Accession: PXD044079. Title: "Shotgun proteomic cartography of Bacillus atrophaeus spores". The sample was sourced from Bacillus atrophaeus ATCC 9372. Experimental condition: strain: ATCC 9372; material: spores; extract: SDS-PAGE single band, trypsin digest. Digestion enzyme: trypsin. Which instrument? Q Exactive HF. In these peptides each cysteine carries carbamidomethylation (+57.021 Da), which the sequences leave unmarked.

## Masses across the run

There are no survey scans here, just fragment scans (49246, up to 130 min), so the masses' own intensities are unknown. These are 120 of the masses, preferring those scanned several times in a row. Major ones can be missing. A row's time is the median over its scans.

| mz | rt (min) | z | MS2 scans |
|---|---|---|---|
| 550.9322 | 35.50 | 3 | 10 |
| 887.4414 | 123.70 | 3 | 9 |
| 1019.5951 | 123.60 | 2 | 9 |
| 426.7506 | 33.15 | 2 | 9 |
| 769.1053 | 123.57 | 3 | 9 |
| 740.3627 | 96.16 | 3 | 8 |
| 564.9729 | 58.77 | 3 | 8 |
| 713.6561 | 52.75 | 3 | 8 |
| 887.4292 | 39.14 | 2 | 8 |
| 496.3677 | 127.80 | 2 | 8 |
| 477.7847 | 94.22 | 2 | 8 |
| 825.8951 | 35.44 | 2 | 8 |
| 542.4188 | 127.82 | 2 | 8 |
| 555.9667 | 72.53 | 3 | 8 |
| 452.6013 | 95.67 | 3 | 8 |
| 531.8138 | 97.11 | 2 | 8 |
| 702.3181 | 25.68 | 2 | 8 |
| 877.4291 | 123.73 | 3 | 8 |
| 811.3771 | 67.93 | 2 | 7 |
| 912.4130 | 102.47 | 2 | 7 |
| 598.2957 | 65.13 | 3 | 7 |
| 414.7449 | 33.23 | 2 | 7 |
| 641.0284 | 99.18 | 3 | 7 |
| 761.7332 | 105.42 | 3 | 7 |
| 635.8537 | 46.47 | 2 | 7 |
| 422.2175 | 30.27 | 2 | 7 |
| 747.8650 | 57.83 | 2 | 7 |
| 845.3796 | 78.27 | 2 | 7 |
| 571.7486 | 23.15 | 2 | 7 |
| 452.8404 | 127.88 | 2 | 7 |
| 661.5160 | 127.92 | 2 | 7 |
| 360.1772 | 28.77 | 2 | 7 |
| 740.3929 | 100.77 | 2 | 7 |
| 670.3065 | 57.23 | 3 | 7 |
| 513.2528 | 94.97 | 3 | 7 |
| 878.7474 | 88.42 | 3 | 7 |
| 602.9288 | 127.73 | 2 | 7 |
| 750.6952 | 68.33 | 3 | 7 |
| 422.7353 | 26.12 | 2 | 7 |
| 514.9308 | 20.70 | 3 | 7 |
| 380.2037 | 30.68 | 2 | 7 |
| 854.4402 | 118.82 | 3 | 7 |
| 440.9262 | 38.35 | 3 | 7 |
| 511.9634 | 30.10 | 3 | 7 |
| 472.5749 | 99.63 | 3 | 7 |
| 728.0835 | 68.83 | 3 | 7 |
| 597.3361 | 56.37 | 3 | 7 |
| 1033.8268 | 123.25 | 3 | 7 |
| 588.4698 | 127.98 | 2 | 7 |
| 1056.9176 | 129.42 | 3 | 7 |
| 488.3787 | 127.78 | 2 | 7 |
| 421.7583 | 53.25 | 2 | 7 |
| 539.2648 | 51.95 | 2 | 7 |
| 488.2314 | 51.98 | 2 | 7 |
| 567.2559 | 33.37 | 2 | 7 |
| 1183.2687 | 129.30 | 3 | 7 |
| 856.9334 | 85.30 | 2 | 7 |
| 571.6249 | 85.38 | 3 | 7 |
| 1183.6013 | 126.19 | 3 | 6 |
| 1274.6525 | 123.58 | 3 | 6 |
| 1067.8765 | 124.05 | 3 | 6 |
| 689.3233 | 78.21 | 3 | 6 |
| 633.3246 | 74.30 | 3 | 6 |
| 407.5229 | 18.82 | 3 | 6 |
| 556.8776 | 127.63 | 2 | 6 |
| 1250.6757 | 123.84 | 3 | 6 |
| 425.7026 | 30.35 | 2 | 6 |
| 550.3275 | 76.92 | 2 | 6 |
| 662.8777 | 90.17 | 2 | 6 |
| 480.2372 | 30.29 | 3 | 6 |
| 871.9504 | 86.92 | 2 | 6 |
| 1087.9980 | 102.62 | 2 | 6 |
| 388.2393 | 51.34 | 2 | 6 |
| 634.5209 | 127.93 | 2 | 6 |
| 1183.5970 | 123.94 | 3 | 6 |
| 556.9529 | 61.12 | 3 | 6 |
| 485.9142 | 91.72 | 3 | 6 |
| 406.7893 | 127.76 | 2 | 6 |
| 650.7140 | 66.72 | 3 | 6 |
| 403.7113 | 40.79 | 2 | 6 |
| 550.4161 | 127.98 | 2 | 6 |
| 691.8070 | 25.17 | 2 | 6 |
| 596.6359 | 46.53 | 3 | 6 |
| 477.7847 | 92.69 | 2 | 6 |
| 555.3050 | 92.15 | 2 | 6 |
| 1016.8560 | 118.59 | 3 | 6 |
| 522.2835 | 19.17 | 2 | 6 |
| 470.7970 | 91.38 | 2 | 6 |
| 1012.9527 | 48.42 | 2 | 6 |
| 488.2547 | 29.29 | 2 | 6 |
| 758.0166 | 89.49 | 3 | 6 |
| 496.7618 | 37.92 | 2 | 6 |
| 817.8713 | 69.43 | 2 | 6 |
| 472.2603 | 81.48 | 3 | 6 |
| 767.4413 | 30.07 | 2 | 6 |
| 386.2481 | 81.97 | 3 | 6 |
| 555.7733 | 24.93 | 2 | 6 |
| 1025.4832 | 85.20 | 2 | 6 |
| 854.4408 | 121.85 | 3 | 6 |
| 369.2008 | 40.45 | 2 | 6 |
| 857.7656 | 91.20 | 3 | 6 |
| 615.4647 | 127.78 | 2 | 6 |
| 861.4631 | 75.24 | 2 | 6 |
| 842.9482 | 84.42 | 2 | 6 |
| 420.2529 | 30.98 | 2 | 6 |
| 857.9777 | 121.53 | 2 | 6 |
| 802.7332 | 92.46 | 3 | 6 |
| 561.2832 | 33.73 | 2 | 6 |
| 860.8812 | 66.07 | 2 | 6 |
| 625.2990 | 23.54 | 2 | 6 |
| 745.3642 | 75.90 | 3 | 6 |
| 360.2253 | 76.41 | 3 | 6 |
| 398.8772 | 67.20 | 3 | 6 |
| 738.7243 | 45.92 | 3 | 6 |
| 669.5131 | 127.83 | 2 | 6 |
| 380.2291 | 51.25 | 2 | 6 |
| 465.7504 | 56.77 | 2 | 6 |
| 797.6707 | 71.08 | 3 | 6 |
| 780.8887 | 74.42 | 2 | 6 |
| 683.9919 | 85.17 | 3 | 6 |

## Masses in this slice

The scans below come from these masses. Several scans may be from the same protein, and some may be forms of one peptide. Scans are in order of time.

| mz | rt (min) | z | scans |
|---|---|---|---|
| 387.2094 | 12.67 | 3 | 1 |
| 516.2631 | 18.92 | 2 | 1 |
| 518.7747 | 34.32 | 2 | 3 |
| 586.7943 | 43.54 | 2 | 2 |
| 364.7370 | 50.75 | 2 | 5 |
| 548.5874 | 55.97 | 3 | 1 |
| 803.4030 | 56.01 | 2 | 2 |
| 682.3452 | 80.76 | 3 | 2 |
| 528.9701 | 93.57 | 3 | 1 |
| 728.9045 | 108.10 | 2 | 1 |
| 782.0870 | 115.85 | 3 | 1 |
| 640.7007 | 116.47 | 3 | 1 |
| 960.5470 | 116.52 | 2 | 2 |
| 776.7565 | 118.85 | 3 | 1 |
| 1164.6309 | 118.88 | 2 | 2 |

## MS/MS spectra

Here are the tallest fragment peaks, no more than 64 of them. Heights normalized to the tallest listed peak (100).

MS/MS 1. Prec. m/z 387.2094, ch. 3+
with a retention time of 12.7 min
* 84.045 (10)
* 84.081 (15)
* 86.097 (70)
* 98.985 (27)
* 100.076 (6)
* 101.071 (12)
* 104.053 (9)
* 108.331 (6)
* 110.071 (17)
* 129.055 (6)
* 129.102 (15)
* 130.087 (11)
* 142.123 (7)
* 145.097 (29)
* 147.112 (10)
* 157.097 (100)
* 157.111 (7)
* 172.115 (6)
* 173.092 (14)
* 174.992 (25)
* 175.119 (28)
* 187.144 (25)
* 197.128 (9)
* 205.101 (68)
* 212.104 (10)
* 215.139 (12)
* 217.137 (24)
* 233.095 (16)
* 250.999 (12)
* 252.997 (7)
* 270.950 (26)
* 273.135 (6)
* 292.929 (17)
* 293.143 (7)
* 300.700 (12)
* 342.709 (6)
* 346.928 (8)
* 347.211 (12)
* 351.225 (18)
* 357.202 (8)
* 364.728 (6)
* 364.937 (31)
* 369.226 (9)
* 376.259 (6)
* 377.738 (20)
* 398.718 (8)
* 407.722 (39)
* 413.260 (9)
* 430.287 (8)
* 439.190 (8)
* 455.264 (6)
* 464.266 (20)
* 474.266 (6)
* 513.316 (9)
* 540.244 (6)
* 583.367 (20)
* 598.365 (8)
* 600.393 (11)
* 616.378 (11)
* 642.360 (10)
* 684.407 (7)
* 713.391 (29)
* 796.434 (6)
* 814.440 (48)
What each peak is: 147.112 [y1] | 376.259 [y3] | 513.316 [y4] | 642.360 [y5] | 713.391 [y6] | 357.202 [y6++] | 814.440 [y7] | 407.722 [y7++] | 464.266 [y8++] | 233.095 [b2] | 129.102 [y1-H2O] | 130.087 [y1-NH3] | 796.434 [y7-H2O] | 398.718 [y7-H2O++] | 455.264 [y8-H2O++] | 205.101 [a2] | 439.190 [int(TAEH)] | 84.045 [Imm-E-H2O] | 84.081 [Imm-K-NH3] | 86.097 [Imm-L/I] | 104.053 [Imm-M] | 110.071 [Imm-H]
Putative peptide: TMITAEHTKK - confident

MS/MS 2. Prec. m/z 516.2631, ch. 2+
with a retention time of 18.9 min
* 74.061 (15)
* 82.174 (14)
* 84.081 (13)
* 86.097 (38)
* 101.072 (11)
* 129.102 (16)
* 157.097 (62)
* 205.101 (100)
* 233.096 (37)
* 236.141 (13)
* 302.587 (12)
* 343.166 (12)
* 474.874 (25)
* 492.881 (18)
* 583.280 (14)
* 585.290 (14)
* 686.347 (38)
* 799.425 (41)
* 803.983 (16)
Against scan 1, the neutral mass is about 128.09 Da lighter. The peaks in common include scan 1's b2. Shifted by that mass: that scan's y6 to 585.290 (y5 here), y7 to 686.347 (y6 here).
What each peak is: 585.290 [y5] | 686.347 [y6] | 799.425 [y7] | 233.096 [b2] | 129.102 [y1-H2O] | 74.061 [a1] | 205.101 [a2] | 84.081 [Imm-K-NH3] | 86.097 [Imm-L/I]
Putative peptide: TMITAEHTK - probable

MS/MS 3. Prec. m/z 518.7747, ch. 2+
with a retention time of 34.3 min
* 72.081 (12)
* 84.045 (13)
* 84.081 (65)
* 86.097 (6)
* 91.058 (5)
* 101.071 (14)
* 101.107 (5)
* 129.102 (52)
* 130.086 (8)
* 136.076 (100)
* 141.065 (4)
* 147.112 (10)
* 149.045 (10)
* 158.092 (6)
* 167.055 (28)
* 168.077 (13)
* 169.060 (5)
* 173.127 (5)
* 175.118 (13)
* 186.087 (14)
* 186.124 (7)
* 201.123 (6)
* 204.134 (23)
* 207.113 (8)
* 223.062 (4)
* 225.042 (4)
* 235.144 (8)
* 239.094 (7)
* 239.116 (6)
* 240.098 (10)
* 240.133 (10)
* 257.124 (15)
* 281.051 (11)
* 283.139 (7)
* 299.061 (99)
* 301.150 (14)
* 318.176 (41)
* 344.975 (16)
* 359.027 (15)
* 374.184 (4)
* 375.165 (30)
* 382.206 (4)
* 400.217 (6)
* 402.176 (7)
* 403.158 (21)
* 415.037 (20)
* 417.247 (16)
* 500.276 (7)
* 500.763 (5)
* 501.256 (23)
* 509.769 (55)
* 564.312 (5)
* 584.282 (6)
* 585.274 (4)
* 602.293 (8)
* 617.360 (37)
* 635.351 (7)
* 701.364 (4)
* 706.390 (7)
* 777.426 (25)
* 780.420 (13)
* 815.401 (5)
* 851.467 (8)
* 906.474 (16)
What each peak is: 147.112 [y1] | 204.134 [y2] | 318.176 [y3] | 417.247 [y4] | 617.360 [y6] | 780.420 [y7] | 851.467 [y8] | 186.087 [b2] | 257.124 [b3] | 129.102 [y1-H2O] | 130.086 [y1-NH3] | 186.124 [y2-H2O] | 301.150 [y3-NH3] | 400.217 [y4-NH3] | 500.276 [y5-H2O] | 382.206 [y7-NH3++] | 168.077 [b2-H2O] | 169.060 [b2-NH3] | 239.116 [b3-H2O] | 240.098 [b3-NH3] | 402.176 [b4-H2O] | 403.158 [b4-NH3] | 602.293 [b6-H2O] | 701.364 [b7-H2O] | 815.401 [b8-H2O] | 101.071 [a1] | 158.092 [a2] | 509.769 [p-H2O++] | 173.127 [int(VT-CO)] | 201.123 [int(VT)] | 72.081 [Imm-V] | 84.045 [Imm-Q-NH3] | 84.081 [Imm-K-NH3] | 101.107 [Imm-K] | 136.076 [Imm-Y]
Putative peptide: QGAYVTVNGK - confident

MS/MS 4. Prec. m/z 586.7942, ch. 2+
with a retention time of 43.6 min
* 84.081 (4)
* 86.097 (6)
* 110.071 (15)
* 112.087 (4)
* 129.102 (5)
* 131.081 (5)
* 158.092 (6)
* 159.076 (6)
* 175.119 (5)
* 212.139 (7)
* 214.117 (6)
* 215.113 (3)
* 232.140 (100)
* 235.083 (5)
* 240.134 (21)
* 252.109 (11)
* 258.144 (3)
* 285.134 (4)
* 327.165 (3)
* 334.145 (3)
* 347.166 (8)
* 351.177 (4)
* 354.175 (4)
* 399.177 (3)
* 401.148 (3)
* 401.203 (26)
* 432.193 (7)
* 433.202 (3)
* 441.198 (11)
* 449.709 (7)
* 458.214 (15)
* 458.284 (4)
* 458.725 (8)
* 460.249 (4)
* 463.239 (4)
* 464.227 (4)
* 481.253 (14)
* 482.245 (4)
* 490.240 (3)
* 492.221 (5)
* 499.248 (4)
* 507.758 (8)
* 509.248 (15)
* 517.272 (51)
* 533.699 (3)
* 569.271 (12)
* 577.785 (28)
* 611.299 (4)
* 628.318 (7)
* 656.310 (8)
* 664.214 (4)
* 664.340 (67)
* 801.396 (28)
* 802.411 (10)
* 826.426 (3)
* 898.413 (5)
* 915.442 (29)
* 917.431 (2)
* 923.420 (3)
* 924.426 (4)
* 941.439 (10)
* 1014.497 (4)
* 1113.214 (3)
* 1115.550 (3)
What each peak is: 175.119 [y1] | 232.140 [y2] | 347.166 [y3] | 460.249 [y4] | 517.272 [y5] | 664.340 [y6] | 801.396 [y7] | 401.203 [y7++] | 915.442 [y8] | 1014.497 [y9] | 507.758 [y9++] | 1115.550 [y10] | 159.076 [b2] | 258.144 [b3] | 509.248 [b5] | 656.310 [b6] | 826.426 [b8] | 941.439 [b9] | 158.092 [y1-NH3] | 215.113 [y2-NH3] | 898.413 [y8-NH3] | 449.709 [y8-NH3++] | 499.248 [y9-NH3++] | 240.134 [b3-H2O] | 354.175 [b4-H2O] | 492.221 [b5-NH3] | 924.426 [b9-NH3] | 131.081 [a2] | 481.253 [a5] | 628.318 [a6] | 577.785 [p-H2O++] | 214.117 [int(VN)] | 252.109 [int(NH)] | 285.134 [int(HF)] | 351.177 [int(VNH)] | 399.177 [int(NHF)] | 86.097 [Imm-L/I] | 110.071 [Imm-H] | 112.087 [Imm-R-NH3]
Putative peptide: GTVNHFGLDGR - confident

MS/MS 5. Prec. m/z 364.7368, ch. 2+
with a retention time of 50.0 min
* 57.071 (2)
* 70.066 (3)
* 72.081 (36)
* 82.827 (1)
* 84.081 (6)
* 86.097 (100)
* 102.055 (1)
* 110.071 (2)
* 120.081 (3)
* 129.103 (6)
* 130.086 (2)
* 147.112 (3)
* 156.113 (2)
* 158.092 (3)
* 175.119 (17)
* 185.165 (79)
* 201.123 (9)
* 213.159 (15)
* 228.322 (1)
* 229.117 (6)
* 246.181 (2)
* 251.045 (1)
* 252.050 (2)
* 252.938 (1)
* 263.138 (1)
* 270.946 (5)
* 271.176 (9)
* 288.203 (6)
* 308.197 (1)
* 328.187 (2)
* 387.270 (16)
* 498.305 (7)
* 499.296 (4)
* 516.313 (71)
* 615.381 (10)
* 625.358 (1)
What each peak is: 147.112 [y1] | 246.181 [y2] | 516.313 [y6] | 213.159 [b2] | 129.103 [y1-H2O] | 130.086 [y1-NH3] | 499.296 [y6-NH3] | 185.165 [a2] | 72.081 [Imm-V] | 84.081 [Imm-K-NH3] | 86.097 [Imm-L/I]
Putative peptide: VLGGGVVK - probable

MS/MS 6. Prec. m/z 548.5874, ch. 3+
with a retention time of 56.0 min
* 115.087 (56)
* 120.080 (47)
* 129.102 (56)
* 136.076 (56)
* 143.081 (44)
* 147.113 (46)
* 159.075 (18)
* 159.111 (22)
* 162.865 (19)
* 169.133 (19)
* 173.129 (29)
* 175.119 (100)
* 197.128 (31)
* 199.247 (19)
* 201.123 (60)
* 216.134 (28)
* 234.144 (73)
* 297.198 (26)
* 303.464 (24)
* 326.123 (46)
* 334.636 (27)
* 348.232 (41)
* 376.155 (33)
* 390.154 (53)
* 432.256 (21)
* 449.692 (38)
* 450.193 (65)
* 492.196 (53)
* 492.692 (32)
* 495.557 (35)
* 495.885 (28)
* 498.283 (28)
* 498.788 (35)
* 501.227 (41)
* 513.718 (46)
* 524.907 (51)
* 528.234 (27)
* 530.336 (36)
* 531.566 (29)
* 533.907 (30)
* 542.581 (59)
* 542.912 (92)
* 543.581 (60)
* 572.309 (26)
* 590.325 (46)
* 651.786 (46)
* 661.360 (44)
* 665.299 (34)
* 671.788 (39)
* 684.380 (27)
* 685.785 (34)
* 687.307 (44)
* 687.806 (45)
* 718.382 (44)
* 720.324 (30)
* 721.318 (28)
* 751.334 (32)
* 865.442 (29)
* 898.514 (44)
What each peak is: 175.119 [y1] | 432.256 [y4] | 590.325 [y6] | 661.360 [y7] | 718.382 [y8] | 865.442 [y9] | 651.786 [y13++] | 687.307 [y14++] | 751.334 [y15++] | 501.227 [y15+++] | 524.907 [y16+++] | 143.081 [b2] | 572.309 [y6-H2O] | 115.087 [a2] | 542.581 [p-H2O+++] | 542.912 [p-NH3+++] | 120.080 [Imm-F] | 687.806 [y14++ M+1]
Putative peptide: AAQAAAEQFGAGTASVR with a calcium ion in place of two protons (+37.947 Da) (unlocalised) - probable

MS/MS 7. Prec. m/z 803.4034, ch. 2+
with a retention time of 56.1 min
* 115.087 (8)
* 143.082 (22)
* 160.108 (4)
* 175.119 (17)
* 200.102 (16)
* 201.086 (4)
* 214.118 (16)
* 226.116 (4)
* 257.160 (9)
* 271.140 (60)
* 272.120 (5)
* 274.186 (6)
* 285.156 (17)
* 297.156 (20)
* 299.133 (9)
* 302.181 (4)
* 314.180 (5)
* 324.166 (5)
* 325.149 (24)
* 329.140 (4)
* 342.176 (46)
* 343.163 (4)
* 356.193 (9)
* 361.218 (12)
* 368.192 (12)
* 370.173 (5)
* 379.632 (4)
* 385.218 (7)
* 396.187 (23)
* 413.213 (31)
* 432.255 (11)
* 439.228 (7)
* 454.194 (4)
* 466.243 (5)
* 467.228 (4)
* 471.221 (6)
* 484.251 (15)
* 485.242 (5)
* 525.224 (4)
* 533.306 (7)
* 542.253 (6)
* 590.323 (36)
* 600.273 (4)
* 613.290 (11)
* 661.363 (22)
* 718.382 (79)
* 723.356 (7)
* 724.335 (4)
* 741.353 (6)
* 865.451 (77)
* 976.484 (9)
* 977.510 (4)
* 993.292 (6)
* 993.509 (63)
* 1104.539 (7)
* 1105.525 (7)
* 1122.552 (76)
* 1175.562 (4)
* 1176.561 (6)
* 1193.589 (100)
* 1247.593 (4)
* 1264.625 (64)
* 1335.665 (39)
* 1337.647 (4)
Compared with scan 6, the neutral mass is about 37.95 Da lighter. The peaks in common include scan 6's b2, y1, y4, y6, y7, y8 and y9.
What each peak is: 175.119 [y1] | 274.186 [y2] | 361.218 [y3] | 432.255 [y4] | 533.306 [y5] | 590.323 [y6] | 661.363 [y7] | 718.382 [y8] | 865.451 [y9] | 993.509 [y10] | 1122.552 [y11] | 1193.589 [y12] | 1264.625 [y13] | 1335.665 [y14] | 143.082 [b2] | 271.140 [b3] | 342.176 [b4] | 413.213 [b5] | 484.251 [b6] | 613.290 [b7] | 741.353 [b8] | 257.160 [y2-NH3] | 976.484 [y10-NH3] | 1104.539 [y11-H2O] | 1105.525 [y11-NH3] | 1176.561 [y12-NH3] | 1247.593 [y13-NH3] | 324.166 [b4-H2O] | 325.149 [b4-NH3] | 396.187 [b5-NH3] | 466.243 [b6-H2O] | 467.228 [b6-NH3] | 115.087 [a2] | 314.180 [a4] | 385.218 [a5] | 200.102 [int(AQ)] | 201.086 [int(AE)] | 214.118 [int(AAA)] | 343.163 [int(AAAE)]
Putative peptide: AAQAAAEQFGAGTASVR - confident

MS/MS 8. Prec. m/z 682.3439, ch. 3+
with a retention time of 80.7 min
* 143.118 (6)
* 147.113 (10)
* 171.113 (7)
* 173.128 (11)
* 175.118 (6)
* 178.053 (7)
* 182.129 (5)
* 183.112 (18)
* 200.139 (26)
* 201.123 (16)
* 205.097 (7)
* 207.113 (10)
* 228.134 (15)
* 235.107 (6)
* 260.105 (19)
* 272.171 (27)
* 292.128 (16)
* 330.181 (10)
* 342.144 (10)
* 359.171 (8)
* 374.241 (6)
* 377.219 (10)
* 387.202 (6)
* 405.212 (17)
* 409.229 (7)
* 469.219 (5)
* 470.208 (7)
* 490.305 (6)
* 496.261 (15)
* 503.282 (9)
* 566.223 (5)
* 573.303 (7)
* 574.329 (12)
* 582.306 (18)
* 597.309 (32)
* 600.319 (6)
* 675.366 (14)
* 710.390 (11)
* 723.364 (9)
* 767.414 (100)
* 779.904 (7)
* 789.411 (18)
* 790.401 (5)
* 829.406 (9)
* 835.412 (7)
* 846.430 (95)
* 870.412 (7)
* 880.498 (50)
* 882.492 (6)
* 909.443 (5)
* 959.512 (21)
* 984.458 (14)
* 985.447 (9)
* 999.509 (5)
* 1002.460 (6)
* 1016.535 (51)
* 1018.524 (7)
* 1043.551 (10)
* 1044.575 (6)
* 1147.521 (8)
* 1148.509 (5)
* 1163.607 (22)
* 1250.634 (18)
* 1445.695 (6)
What each peak is: 175.118 [y1] | 272.171 [y2] | 409.229 [y3] | 496.261 [y4] | 597.309 [y5] | 710.390 [y6] | 767.414 [y7] | 880.498 [y8] | 1043.551 [y9] | 1445.695 [y13] | 723.364 [y13++] | 779.904 [y14++] | 909.443 [y16++] | 228.134 [b2] | 359.171 [b3] | 600.319 [b5] | 1002.460 [b9] | 835.412 [y15-NH3++] | 342.144 [b3-NH3] | 469.219 [b4-H2O] | 470.208 [b4-NH3] | 582.306 [b5-H2O] | 870.412 [b8-H2O] | 984.458 [b9-H2O] | 985.447 [b9-NH3] | 1147.521 [b10-H2O] | 1148.509 [b10-NH3] | 200.139 [a2] | 143.118 [int(LG-CO)] | 171.113 [int(LG)] | 173.128 [int(LS-CO)] | 183.112 [int(LS-H2O)] | 201.123 [int(LS)] | 260.105 [int(MQ)]
Putative peptide: QVMQLSSNNYLGLTSHPR - confident

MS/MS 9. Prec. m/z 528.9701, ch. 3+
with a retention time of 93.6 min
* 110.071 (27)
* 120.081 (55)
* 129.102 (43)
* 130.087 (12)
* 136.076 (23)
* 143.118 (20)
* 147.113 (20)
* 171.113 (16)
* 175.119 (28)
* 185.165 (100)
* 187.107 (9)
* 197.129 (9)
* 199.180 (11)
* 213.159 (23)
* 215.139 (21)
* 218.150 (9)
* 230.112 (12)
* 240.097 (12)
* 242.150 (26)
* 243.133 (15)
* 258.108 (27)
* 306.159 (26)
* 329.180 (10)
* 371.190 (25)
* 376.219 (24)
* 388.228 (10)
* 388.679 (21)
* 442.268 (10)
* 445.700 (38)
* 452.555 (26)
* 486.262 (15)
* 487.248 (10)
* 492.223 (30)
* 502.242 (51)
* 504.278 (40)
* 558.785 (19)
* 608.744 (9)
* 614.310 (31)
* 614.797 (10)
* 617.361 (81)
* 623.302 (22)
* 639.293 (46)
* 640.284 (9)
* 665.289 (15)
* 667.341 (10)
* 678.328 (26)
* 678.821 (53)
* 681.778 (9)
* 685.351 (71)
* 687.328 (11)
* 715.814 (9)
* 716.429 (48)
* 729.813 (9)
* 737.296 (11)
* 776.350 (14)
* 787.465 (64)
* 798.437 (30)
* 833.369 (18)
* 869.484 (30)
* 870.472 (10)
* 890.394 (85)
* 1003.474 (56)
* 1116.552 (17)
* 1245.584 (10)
What each peak is: 147.113 [y1] | 218.150 [y2] | 376.219 [y4] | 504.278 [y5] | 617.361 [y6] | 716.429 [y7] | 787.465 [y8] | 486.262 [b4] | 614.310 [b5] | 685.351 [b6] | 798.437 [b7] | 129.102 [y1-H2O] | 130.087 [y1-NH3] | 487.248 [y5-NH3] | 442.268 [y9-NH3++] | 667.341 [b6-H2O] | 230.112 [int(SAA)] | 329.180 [int(IQS)]
Putative peptide: KELDQALAVIQSAAK - confident
Probably mixed in: VLQEILGGHFGEMR [z=3] - 175.119 [y1] | 213.159 [b2] | 306.159 [y2] | 492.223 [y4] | 639.293 [y5] | 776.350 [y6] | 833.369 [y7] | 890.394 [y8] | 1003.474 [y9]

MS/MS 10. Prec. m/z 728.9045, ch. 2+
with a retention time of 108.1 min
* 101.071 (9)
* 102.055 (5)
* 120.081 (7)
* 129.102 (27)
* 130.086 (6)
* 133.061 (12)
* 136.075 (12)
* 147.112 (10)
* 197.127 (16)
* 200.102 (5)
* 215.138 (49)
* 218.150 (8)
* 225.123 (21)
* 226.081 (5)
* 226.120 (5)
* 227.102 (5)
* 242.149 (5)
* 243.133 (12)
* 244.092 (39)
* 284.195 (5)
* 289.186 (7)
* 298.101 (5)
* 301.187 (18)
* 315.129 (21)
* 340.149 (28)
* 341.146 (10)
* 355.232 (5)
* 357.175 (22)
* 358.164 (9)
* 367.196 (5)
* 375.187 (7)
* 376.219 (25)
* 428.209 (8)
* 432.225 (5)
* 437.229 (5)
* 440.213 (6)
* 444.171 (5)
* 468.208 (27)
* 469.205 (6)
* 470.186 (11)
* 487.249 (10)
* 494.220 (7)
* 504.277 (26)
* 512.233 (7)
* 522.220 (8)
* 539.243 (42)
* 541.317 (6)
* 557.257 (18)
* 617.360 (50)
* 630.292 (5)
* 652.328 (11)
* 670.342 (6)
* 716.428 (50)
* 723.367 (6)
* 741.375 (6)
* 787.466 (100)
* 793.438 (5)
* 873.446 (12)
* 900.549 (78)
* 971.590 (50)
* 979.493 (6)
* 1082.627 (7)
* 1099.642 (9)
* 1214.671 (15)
Relative to scan 9, the neutral mass is about 128.09 Da lighter. Recurring here: that scan's y1, y2, y4, y5, y6, y7 and y8. Shifted by that mass: that scan's b4 to 358.164 (b3 here), b6 to 557.257 (b5 here), b7 to 670.342 (b6 here).
What each peak is: 147.112 [y1] | 218.150 [y2] | 289.186 [y3] | 376.219 [y4] | 504.277 [y5] | 617.360 [y6] | 716.428 [y7] | 787.466 [y8] | 900.549 [y9] | 971.590 [y10] | 1099.642 [y11] | 1214.671 [y12] | 243.133 [b2] | 358.164 [b3] | 557.257 [b5] | 670.342 [b6] | 741.375 [b7] | 129.102 [y1-H2O] | 130.086 [y1-NH3] | 487.249 [y5-NH3] | 1082.627 [y11-NH3] | 541.317 [y11-H2O++] | 225.123 [b2-H2O] | 340.149 [b3-H2O] | 468.208 [b4-H2O] | 539.243 [b5-H2O] | 652.328 [b6-H2O] | 723.367 [b7-H2O] | 102.055 [a1] | 215.138 [a2] | 200.102 [int(QA)] | 242.149 [int(IQ)] | 244.092 [int(DQ)] | 284.195 [int(LAV)] | 315.129 [int(DQA)] | 355.232 [int(ALAV)] | 357.175 [int(LDQ)] | 428.209 [int(LDQA)] | 101.071 [Imm-Q]
Putative peptide: ELDQALAVIQSAAK - confident

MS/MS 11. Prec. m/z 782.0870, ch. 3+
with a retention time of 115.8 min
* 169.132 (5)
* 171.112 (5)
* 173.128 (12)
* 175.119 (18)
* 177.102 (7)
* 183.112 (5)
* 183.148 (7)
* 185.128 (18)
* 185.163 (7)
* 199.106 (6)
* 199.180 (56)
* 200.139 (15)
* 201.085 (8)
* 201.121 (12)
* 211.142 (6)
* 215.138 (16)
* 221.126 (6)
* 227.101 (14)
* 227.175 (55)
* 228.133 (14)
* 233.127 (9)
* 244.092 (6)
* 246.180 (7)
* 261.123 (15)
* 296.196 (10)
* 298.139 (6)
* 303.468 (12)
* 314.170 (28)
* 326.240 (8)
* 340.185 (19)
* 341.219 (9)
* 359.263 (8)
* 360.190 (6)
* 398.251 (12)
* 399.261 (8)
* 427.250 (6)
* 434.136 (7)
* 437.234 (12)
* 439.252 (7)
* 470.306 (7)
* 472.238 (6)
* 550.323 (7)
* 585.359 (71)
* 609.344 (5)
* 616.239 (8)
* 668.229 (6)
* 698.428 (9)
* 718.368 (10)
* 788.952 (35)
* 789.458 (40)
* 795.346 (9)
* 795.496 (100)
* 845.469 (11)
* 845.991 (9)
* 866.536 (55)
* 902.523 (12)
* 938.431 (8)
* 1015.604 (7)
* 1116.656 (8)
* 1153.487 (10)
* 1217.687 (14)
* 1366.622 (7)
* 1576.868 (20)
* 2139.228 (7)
What each peak is: 246.180 [y2] | 359.263 [y3] | 585.359 [y5] | 795.496 [y7] | 398.251 [y7++] | 866.536 [y8] | 227.175 [b2] | 326.240 [b3] | 845.469 [b8] | 199.180 [a2] | 173.128 [int(VT-CO)] | 183.112 [int(VT-H2O)] | 183.148 [int(PL-CO)] | 185.128 [int(IA)] | 199.106 [int(PE-CO)] | 200.139 [int(NI-CO)] | 201.121 [int(VT)] | 211.142 [int(PL)] | 227.101 [int(PE)] | 228.133 [int(NI)] | 340.185 [int(LPE)] | 437.234 [int(PLPE)] | 439.252 [int(PEIV)] | 550.323 [int(PLPEI)]
Putative peptide: LIVTDGVFSM[Oxidation]DGNIAPLPEIVK - probable

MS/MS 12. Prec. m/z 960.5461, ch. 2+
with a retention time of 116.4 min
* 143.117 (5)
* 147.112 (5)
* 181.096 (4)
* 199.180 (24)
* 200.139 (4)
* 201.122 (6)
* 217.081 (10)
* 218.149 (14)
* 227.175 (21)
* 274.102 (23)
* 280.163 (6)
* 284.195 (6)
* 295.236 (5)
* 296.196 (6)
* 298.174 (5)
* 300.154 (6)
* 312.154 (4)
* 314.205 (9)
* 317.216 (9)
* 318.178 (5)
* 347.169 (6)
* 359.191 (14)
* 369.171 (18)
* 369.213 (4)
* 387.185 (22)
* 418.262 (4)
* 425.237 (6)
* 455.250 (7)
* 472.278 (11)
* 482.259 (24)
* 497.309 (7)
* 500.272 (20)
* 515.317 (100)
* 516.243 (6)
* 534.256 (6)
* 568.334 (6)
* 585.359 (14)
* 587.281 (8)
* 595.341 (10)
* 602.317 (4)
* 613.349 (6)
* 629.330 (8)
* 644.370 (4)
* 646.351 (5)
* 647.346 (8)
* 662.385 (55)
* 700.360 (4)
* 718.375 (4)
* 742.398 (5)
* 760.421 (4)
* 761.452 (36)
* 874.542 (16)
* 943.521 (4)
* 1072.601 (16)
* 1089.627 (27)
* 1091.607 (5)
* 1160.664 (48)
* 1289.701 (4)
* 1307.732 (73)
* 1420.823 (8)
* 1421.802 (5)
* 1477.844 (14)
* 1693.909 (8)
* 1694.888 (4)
What each peak is: 147.112 [y1] | 218.149 [y2] | 317.216 [y3] | 418.262 [y4] | 515.317 [y5] | 662.385 [y6] | 761.452 [y7] | 874.542 [y8] | 1089.627 [y10] | 1160.664 [y11] | 1307.732 [y12] | 1420.823 [y13] | 1477.844 [y14] | 1693.909 [y16] | 227.175 [b2] | 314.205 [b3] | 500.272 [b5] | 613.349 [b6] | 760.421 [b7] | 200.139 [y2-H2O] | 201.122 [y2-NH3] | 497.309 [y5-H2O] | 644.370 [y6-H2O] | 472.278 [y9-H2O++] | 1072.601 [y10-NH3] | 296.196 [b3-H2O] | 425.237 [b4-H2O] | 482.259 [b5-H2O] | 595.341 [b6-H2O] | 199.180 [a2] | 585.359 [a6] | 217.081 [int(SE)] | 274.102 [int(SEG)] | 280.163 [int(PTV-H2O)] | 298.174 [int(PTV)] | 300.154 [int(EGI)] | 318.178 [int(GIF)] | 347.169 [int(FAQ)] | 369.213 [int(PTVA)] | 387.185 [int(LSEG)]
Putative peptide: LLSEGIFAQSIVFPTVAK - confident

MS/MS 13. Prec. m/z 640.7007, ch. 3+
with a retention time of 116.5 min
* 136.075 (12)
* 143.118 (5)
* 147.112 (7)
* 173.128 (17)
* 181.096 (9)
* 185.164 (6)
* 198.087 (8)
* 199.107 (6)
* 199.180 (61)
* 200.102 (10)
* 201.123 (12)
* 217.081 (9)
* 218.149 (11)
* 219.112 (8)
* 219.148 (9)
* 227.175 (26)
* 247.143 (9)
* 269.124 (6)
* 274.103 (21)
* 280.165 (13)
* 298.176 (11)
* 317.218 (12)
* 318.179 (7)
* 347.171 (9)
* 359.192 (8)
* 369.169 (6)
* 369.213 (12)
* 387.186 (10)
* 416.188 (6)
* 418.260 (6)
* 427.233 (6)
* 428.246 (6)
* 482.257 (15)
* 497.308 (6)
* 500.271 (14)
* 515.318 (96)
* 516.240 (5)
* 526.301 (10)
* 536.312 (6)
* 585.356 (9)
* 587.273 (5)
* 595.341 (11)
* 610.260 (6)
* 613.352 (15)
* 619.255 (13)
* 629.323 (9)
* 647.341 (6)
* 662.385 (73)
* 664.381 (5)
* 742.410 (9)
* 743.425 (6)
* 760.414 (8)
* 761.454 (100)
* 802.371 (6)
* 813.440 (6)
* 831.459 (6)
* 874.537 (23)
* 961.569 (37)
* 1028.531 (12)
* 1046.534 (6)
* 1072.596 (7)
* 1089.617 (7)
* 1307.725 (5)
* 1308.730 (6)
The same neutral mass as scan 12, at another charge and at about the same time. Recurring here: scan 12's y3, y4, y5, y6, y7, y8, y10 and y12.
What each peak is: 147.112 [y1] | 218.149 [y2] | 317.218 [y3] | 418.260 [y4] | 515.318 [y5] | 662.385 [y6] | 761.454 [y7] | 874.537 [y8] | 961.569 [y9] | 1089.617 [y10] | 1307.725 [y12] | 227.175 [b2] | 500.271 [b5] | 613.352 [b6] | 760.414 [b7] | 831.459 [b8] | 1046.534 [b10] | 201.123 [y2-NH3] | 497.308 [y5-H2O] | 1072.596 [y10-NH3] | 536.312 [y10-H2O++] | 482.257 [b5-H2O] | 595.341 [b6-H2O] | 742.410 [b7-H2O] | 813.440 [b8-H2O] | 1028.531 [b10-H2O] | 199.180 [a2] | 585.356 [a6] | 181.096 [int(PT-H2O)] | 199.107 [int(PT)] | 200.102 [int(AQ)] | 217.081 [int(SE)] | 219.112 [int(FA)] | 219.148 [int(VF-CO)] | 247.143 [int(VF)] | 274.103 [int(SEG)] | 280.165 [int(PTV-H2O)] | 298.176 [int(PTV)] | 318.179 [int(GIF)] | 347.171 [int(FAQ)] | 369.213 [int(PTVA)] | 387.186 [int(LSEG)] | 428.246 [int(QSIV)] | 1308.730 [y12 M+1]
Putative peptide: LLSEGIFAQSIVFPTVAK - confident

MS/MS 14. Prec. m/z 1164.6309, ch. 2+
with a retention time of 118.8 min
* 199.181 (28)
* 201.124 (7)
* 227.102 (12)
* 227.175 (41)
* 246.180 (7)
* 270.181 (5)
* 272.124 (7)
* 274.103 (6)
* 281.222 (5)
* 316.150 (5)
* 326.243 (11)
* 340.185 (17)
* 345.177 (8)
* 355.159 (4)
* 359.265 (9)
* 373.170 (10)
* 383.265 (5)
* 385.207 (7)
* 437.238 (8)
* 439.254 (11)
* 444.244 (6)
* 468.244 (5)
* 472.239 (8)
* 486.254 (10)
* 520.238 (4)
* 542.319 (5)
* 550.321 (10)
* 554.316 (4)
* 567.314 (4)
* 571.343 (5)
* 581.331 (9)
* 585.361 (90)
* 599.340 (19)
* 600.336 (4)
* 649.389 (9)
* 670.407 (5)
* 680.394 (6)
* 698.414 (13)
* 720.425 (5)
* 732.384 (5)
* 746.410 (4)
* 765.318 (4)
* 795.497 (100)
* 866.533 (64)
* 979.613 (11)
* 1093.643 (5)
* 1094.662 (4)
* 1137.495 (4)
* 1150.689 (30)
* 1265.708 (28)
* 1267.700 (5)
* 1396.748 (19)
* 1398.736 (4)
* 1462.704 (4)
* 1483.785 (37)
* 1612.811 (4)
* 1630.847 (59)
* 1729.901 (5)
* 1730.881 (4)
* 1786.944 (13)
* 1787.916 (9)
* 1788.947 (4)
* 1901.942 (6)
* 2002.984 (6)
Against scan 11, this peptide measures about 15.99 Da lighter. Recurring here: that scan's b2, b3, y2, y3, y5, y7 and y8.
What each peak is: 246.180 [y2] | 359.265 [y3] | 585.361 [y5] | 795.497 [y7] | 866.533 [y8] | 979.613 [y9] | 1093.643 [y10] | 1150.689 [y11] | 1265.708 [y12] | 1396.748 [y13] | 1483.785 [y14] | 1729.901 [y16] | 1786.944 [y17] | 1901.942 [y18] | 2002.984 [y19] | 227.175 [b2] | 326.243 [b3] | 542.319 [b5] | 599.340 [b6] | 698.414 [b7] | 1462.704 [b14] | 581.331 [b6-H2O] | 680.394 [b7-H2O] | 1612.811 [b16-H2O] | 199.181 [a2] | 571.343 [a6] | 201.124 [int(VT)] | 227.102 [int(PE)] | 272.124 [int(DGV)] | 274.103 [int(TDG)] | 316.150 [int(VTD)] | 340.185 [int(LPE)] | 373.170 [int(VTDG)] | 437.238 [int(PLPE)] | 439.254 [int(PEIV)] | 550.321 [int(PLPEI)] | 649.389 [int(PLPEIV)]
Putative peptide: LIVTDGVFSMDGNIAPLPEIVK - confident

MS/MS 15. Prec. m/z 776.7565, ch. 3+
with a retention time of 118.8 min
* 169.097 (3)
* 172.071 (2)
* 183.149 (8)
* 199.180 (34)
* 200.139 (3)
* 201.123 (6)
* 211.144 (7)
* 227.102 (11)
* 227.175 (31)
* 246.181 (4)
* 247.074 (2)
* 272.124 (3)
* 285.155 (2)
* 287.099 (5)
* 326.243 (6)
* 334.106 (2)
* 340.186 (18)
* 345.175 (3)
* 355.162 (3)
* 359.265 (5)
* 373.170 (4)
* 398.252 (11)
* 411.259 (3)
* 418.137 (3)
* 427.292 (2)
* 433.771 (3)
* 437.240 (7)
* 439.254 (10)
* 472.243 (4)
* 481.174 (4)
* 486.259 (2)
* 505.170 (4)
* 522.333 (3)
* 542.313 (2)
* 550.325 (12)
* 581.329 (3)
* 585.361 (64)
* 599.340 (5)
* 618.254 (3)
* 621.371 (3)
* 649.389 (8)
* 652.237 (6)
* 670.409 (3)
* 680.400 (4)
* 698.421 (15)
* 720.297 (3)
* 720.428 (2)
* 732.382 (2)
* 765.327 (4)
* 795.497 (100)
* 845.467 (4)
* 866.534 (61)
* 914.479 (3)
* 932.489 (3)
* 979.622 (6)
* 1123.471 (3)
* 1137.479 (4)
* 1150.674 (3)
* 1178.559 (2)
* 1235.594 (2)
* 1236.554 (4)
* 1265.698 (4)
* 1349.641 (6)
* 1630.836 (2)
Same neutral mass as scan 14, in a different charge state and at about the same time. The peaks in common include that scan's y2, y3, y5, y7, y8, y9, y11 and y12.
What each peak is: 246.181 [y2] | 359.265 [y3] | 585.361 [y5] | 795.497 [y7] | 398.252 [y7++] | 866.534 [y8] | 433.771 [y8++] | 979.622 [y9] | 1150.674 [y11] | 1265.698 [y12] | 227.175 [b2] | 326.243 [b3] | 427.292 [b4] | 542.313 [b5] | 599.340 [b6] | 845.467 [b8] | 1235.594 [b12] | 1349.641 [b13] | 581.329 [b6-H2O] | 680.400 [b7-H2O] | 199.180 [a2] | 169.097 [int(AP)] | 172.071 [int(GN)] | 183.149 [int(PL-CO)] | 201.123 [int(VT)] | 211.144 [int(PL)] | 227.102 [int(PE)] | 247.074 [int(MD)] | 272.124 [int(DGV)] | 285.155 [int(GNI)] | 287.099 [int(DGN)] | 334.106 [int(SMD)] | 340.186 [int(LPE)] | 373.170 [int(VTDG)] | 418.137 [int(MDGN)] | 437.240 [int(PLPE)] | 439.254 [int(PEIV)] | 481.174 [int(FSMD)] | 550.325 [int(PLPEI)] | 649.389 [int(PLPEIV)]
Putative peptide: LIVTDGVFSMDGNIAPLPEIVK - confident

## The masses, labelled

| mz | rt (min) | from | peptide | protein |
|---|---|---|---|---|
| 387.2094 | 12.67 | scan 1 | TMITAEHTKK | 8-amino-7-ketopelargonate synthase (A0ABM5LWI7) |
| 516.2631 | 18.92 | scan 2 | TMITAEHTK | 8-amino-7-ketopelargonate synthase (A0ABM5LWI7) |
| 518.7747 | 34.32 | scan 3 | QGAYVTVNGK | 8-amino-7-ketopelargonate synthase (A0ABM5LWI7) |
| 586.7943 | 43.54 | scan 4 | GTVNHFGLDGR | 8-amino-7-ketopelargonate synthase (A0ABM5LWI7) |
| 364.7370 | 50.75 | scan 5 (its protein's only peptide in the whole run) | VLGGGVVK | radA (rests on one peptide) |
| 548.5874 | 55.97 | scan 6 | AAQAAAEQFGAGTASVR plus a calcium ion in place of two protons (+37.947 Da), site not determined | 8-amino-7-ketopelargonate synthase (A0ABM5LWI7) |
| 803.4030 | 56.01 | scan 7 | AAQAAAEQFGAGTASVR | 8-amino-7-ketopelargonate synthase (A0ABM5LWI7) |
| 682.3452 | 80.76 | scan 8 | QVMQLSSNNYLGLTSHPR | 8-amino-7-ketopelargonate synthase (A0ABM5LWI7) |
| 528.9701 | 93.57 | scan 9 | KELDQALAVIQSAAK | 8-amino-7-ketopelargonate synthase (A0ABM5LWI7) |
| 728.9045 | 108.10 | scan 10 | ELDQALAVIQSAAK | 8-amino-7-ketopelargonate synthase (A0ABM5LWI7) |
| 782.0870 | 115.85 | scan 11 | LIVTDGVFSM[Oxidation]DGNIAPLPEIVK | 8-amino-7-ketopelargonate synthase (A0ABM5LWI7) |
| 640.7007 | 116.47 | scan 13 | LLSEGIFAQSIVFPTVAK | 8-amino-7-ketopelargonate synthase (A0ABM5LWI7) |
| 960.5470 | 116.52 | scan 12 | LLSEGIFAQSIVFPTVAK | 8-amino-7-ketopelargonate synthase (A0ABM5LWI7) |
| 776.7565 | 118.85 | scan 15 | LIVTDGVFSMDGNIAPLPEIVK | 8-amino-7-ketopelargonate synthase (A0ABM5LWI7) |
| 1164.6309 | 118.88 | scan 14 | LIVTDGVFSMDGNIAPLPEIVK | 8-amino-7-ketopelargonate synthase (A0ABM5LWI7) |

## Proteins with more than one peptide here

- Scans 1, 2, 3, 4, 6, 7, 8, 9, 10, 11, 12, 13, 14 and 15: 10 peptides of 8-amino-7-ketopelargonate synthase (BATR1942_06300, A0ABM5LWI7). These scans cover residues 30-57, 61-77, 172-193, 219-229, 339-356 and 363-386 of its 391 residues.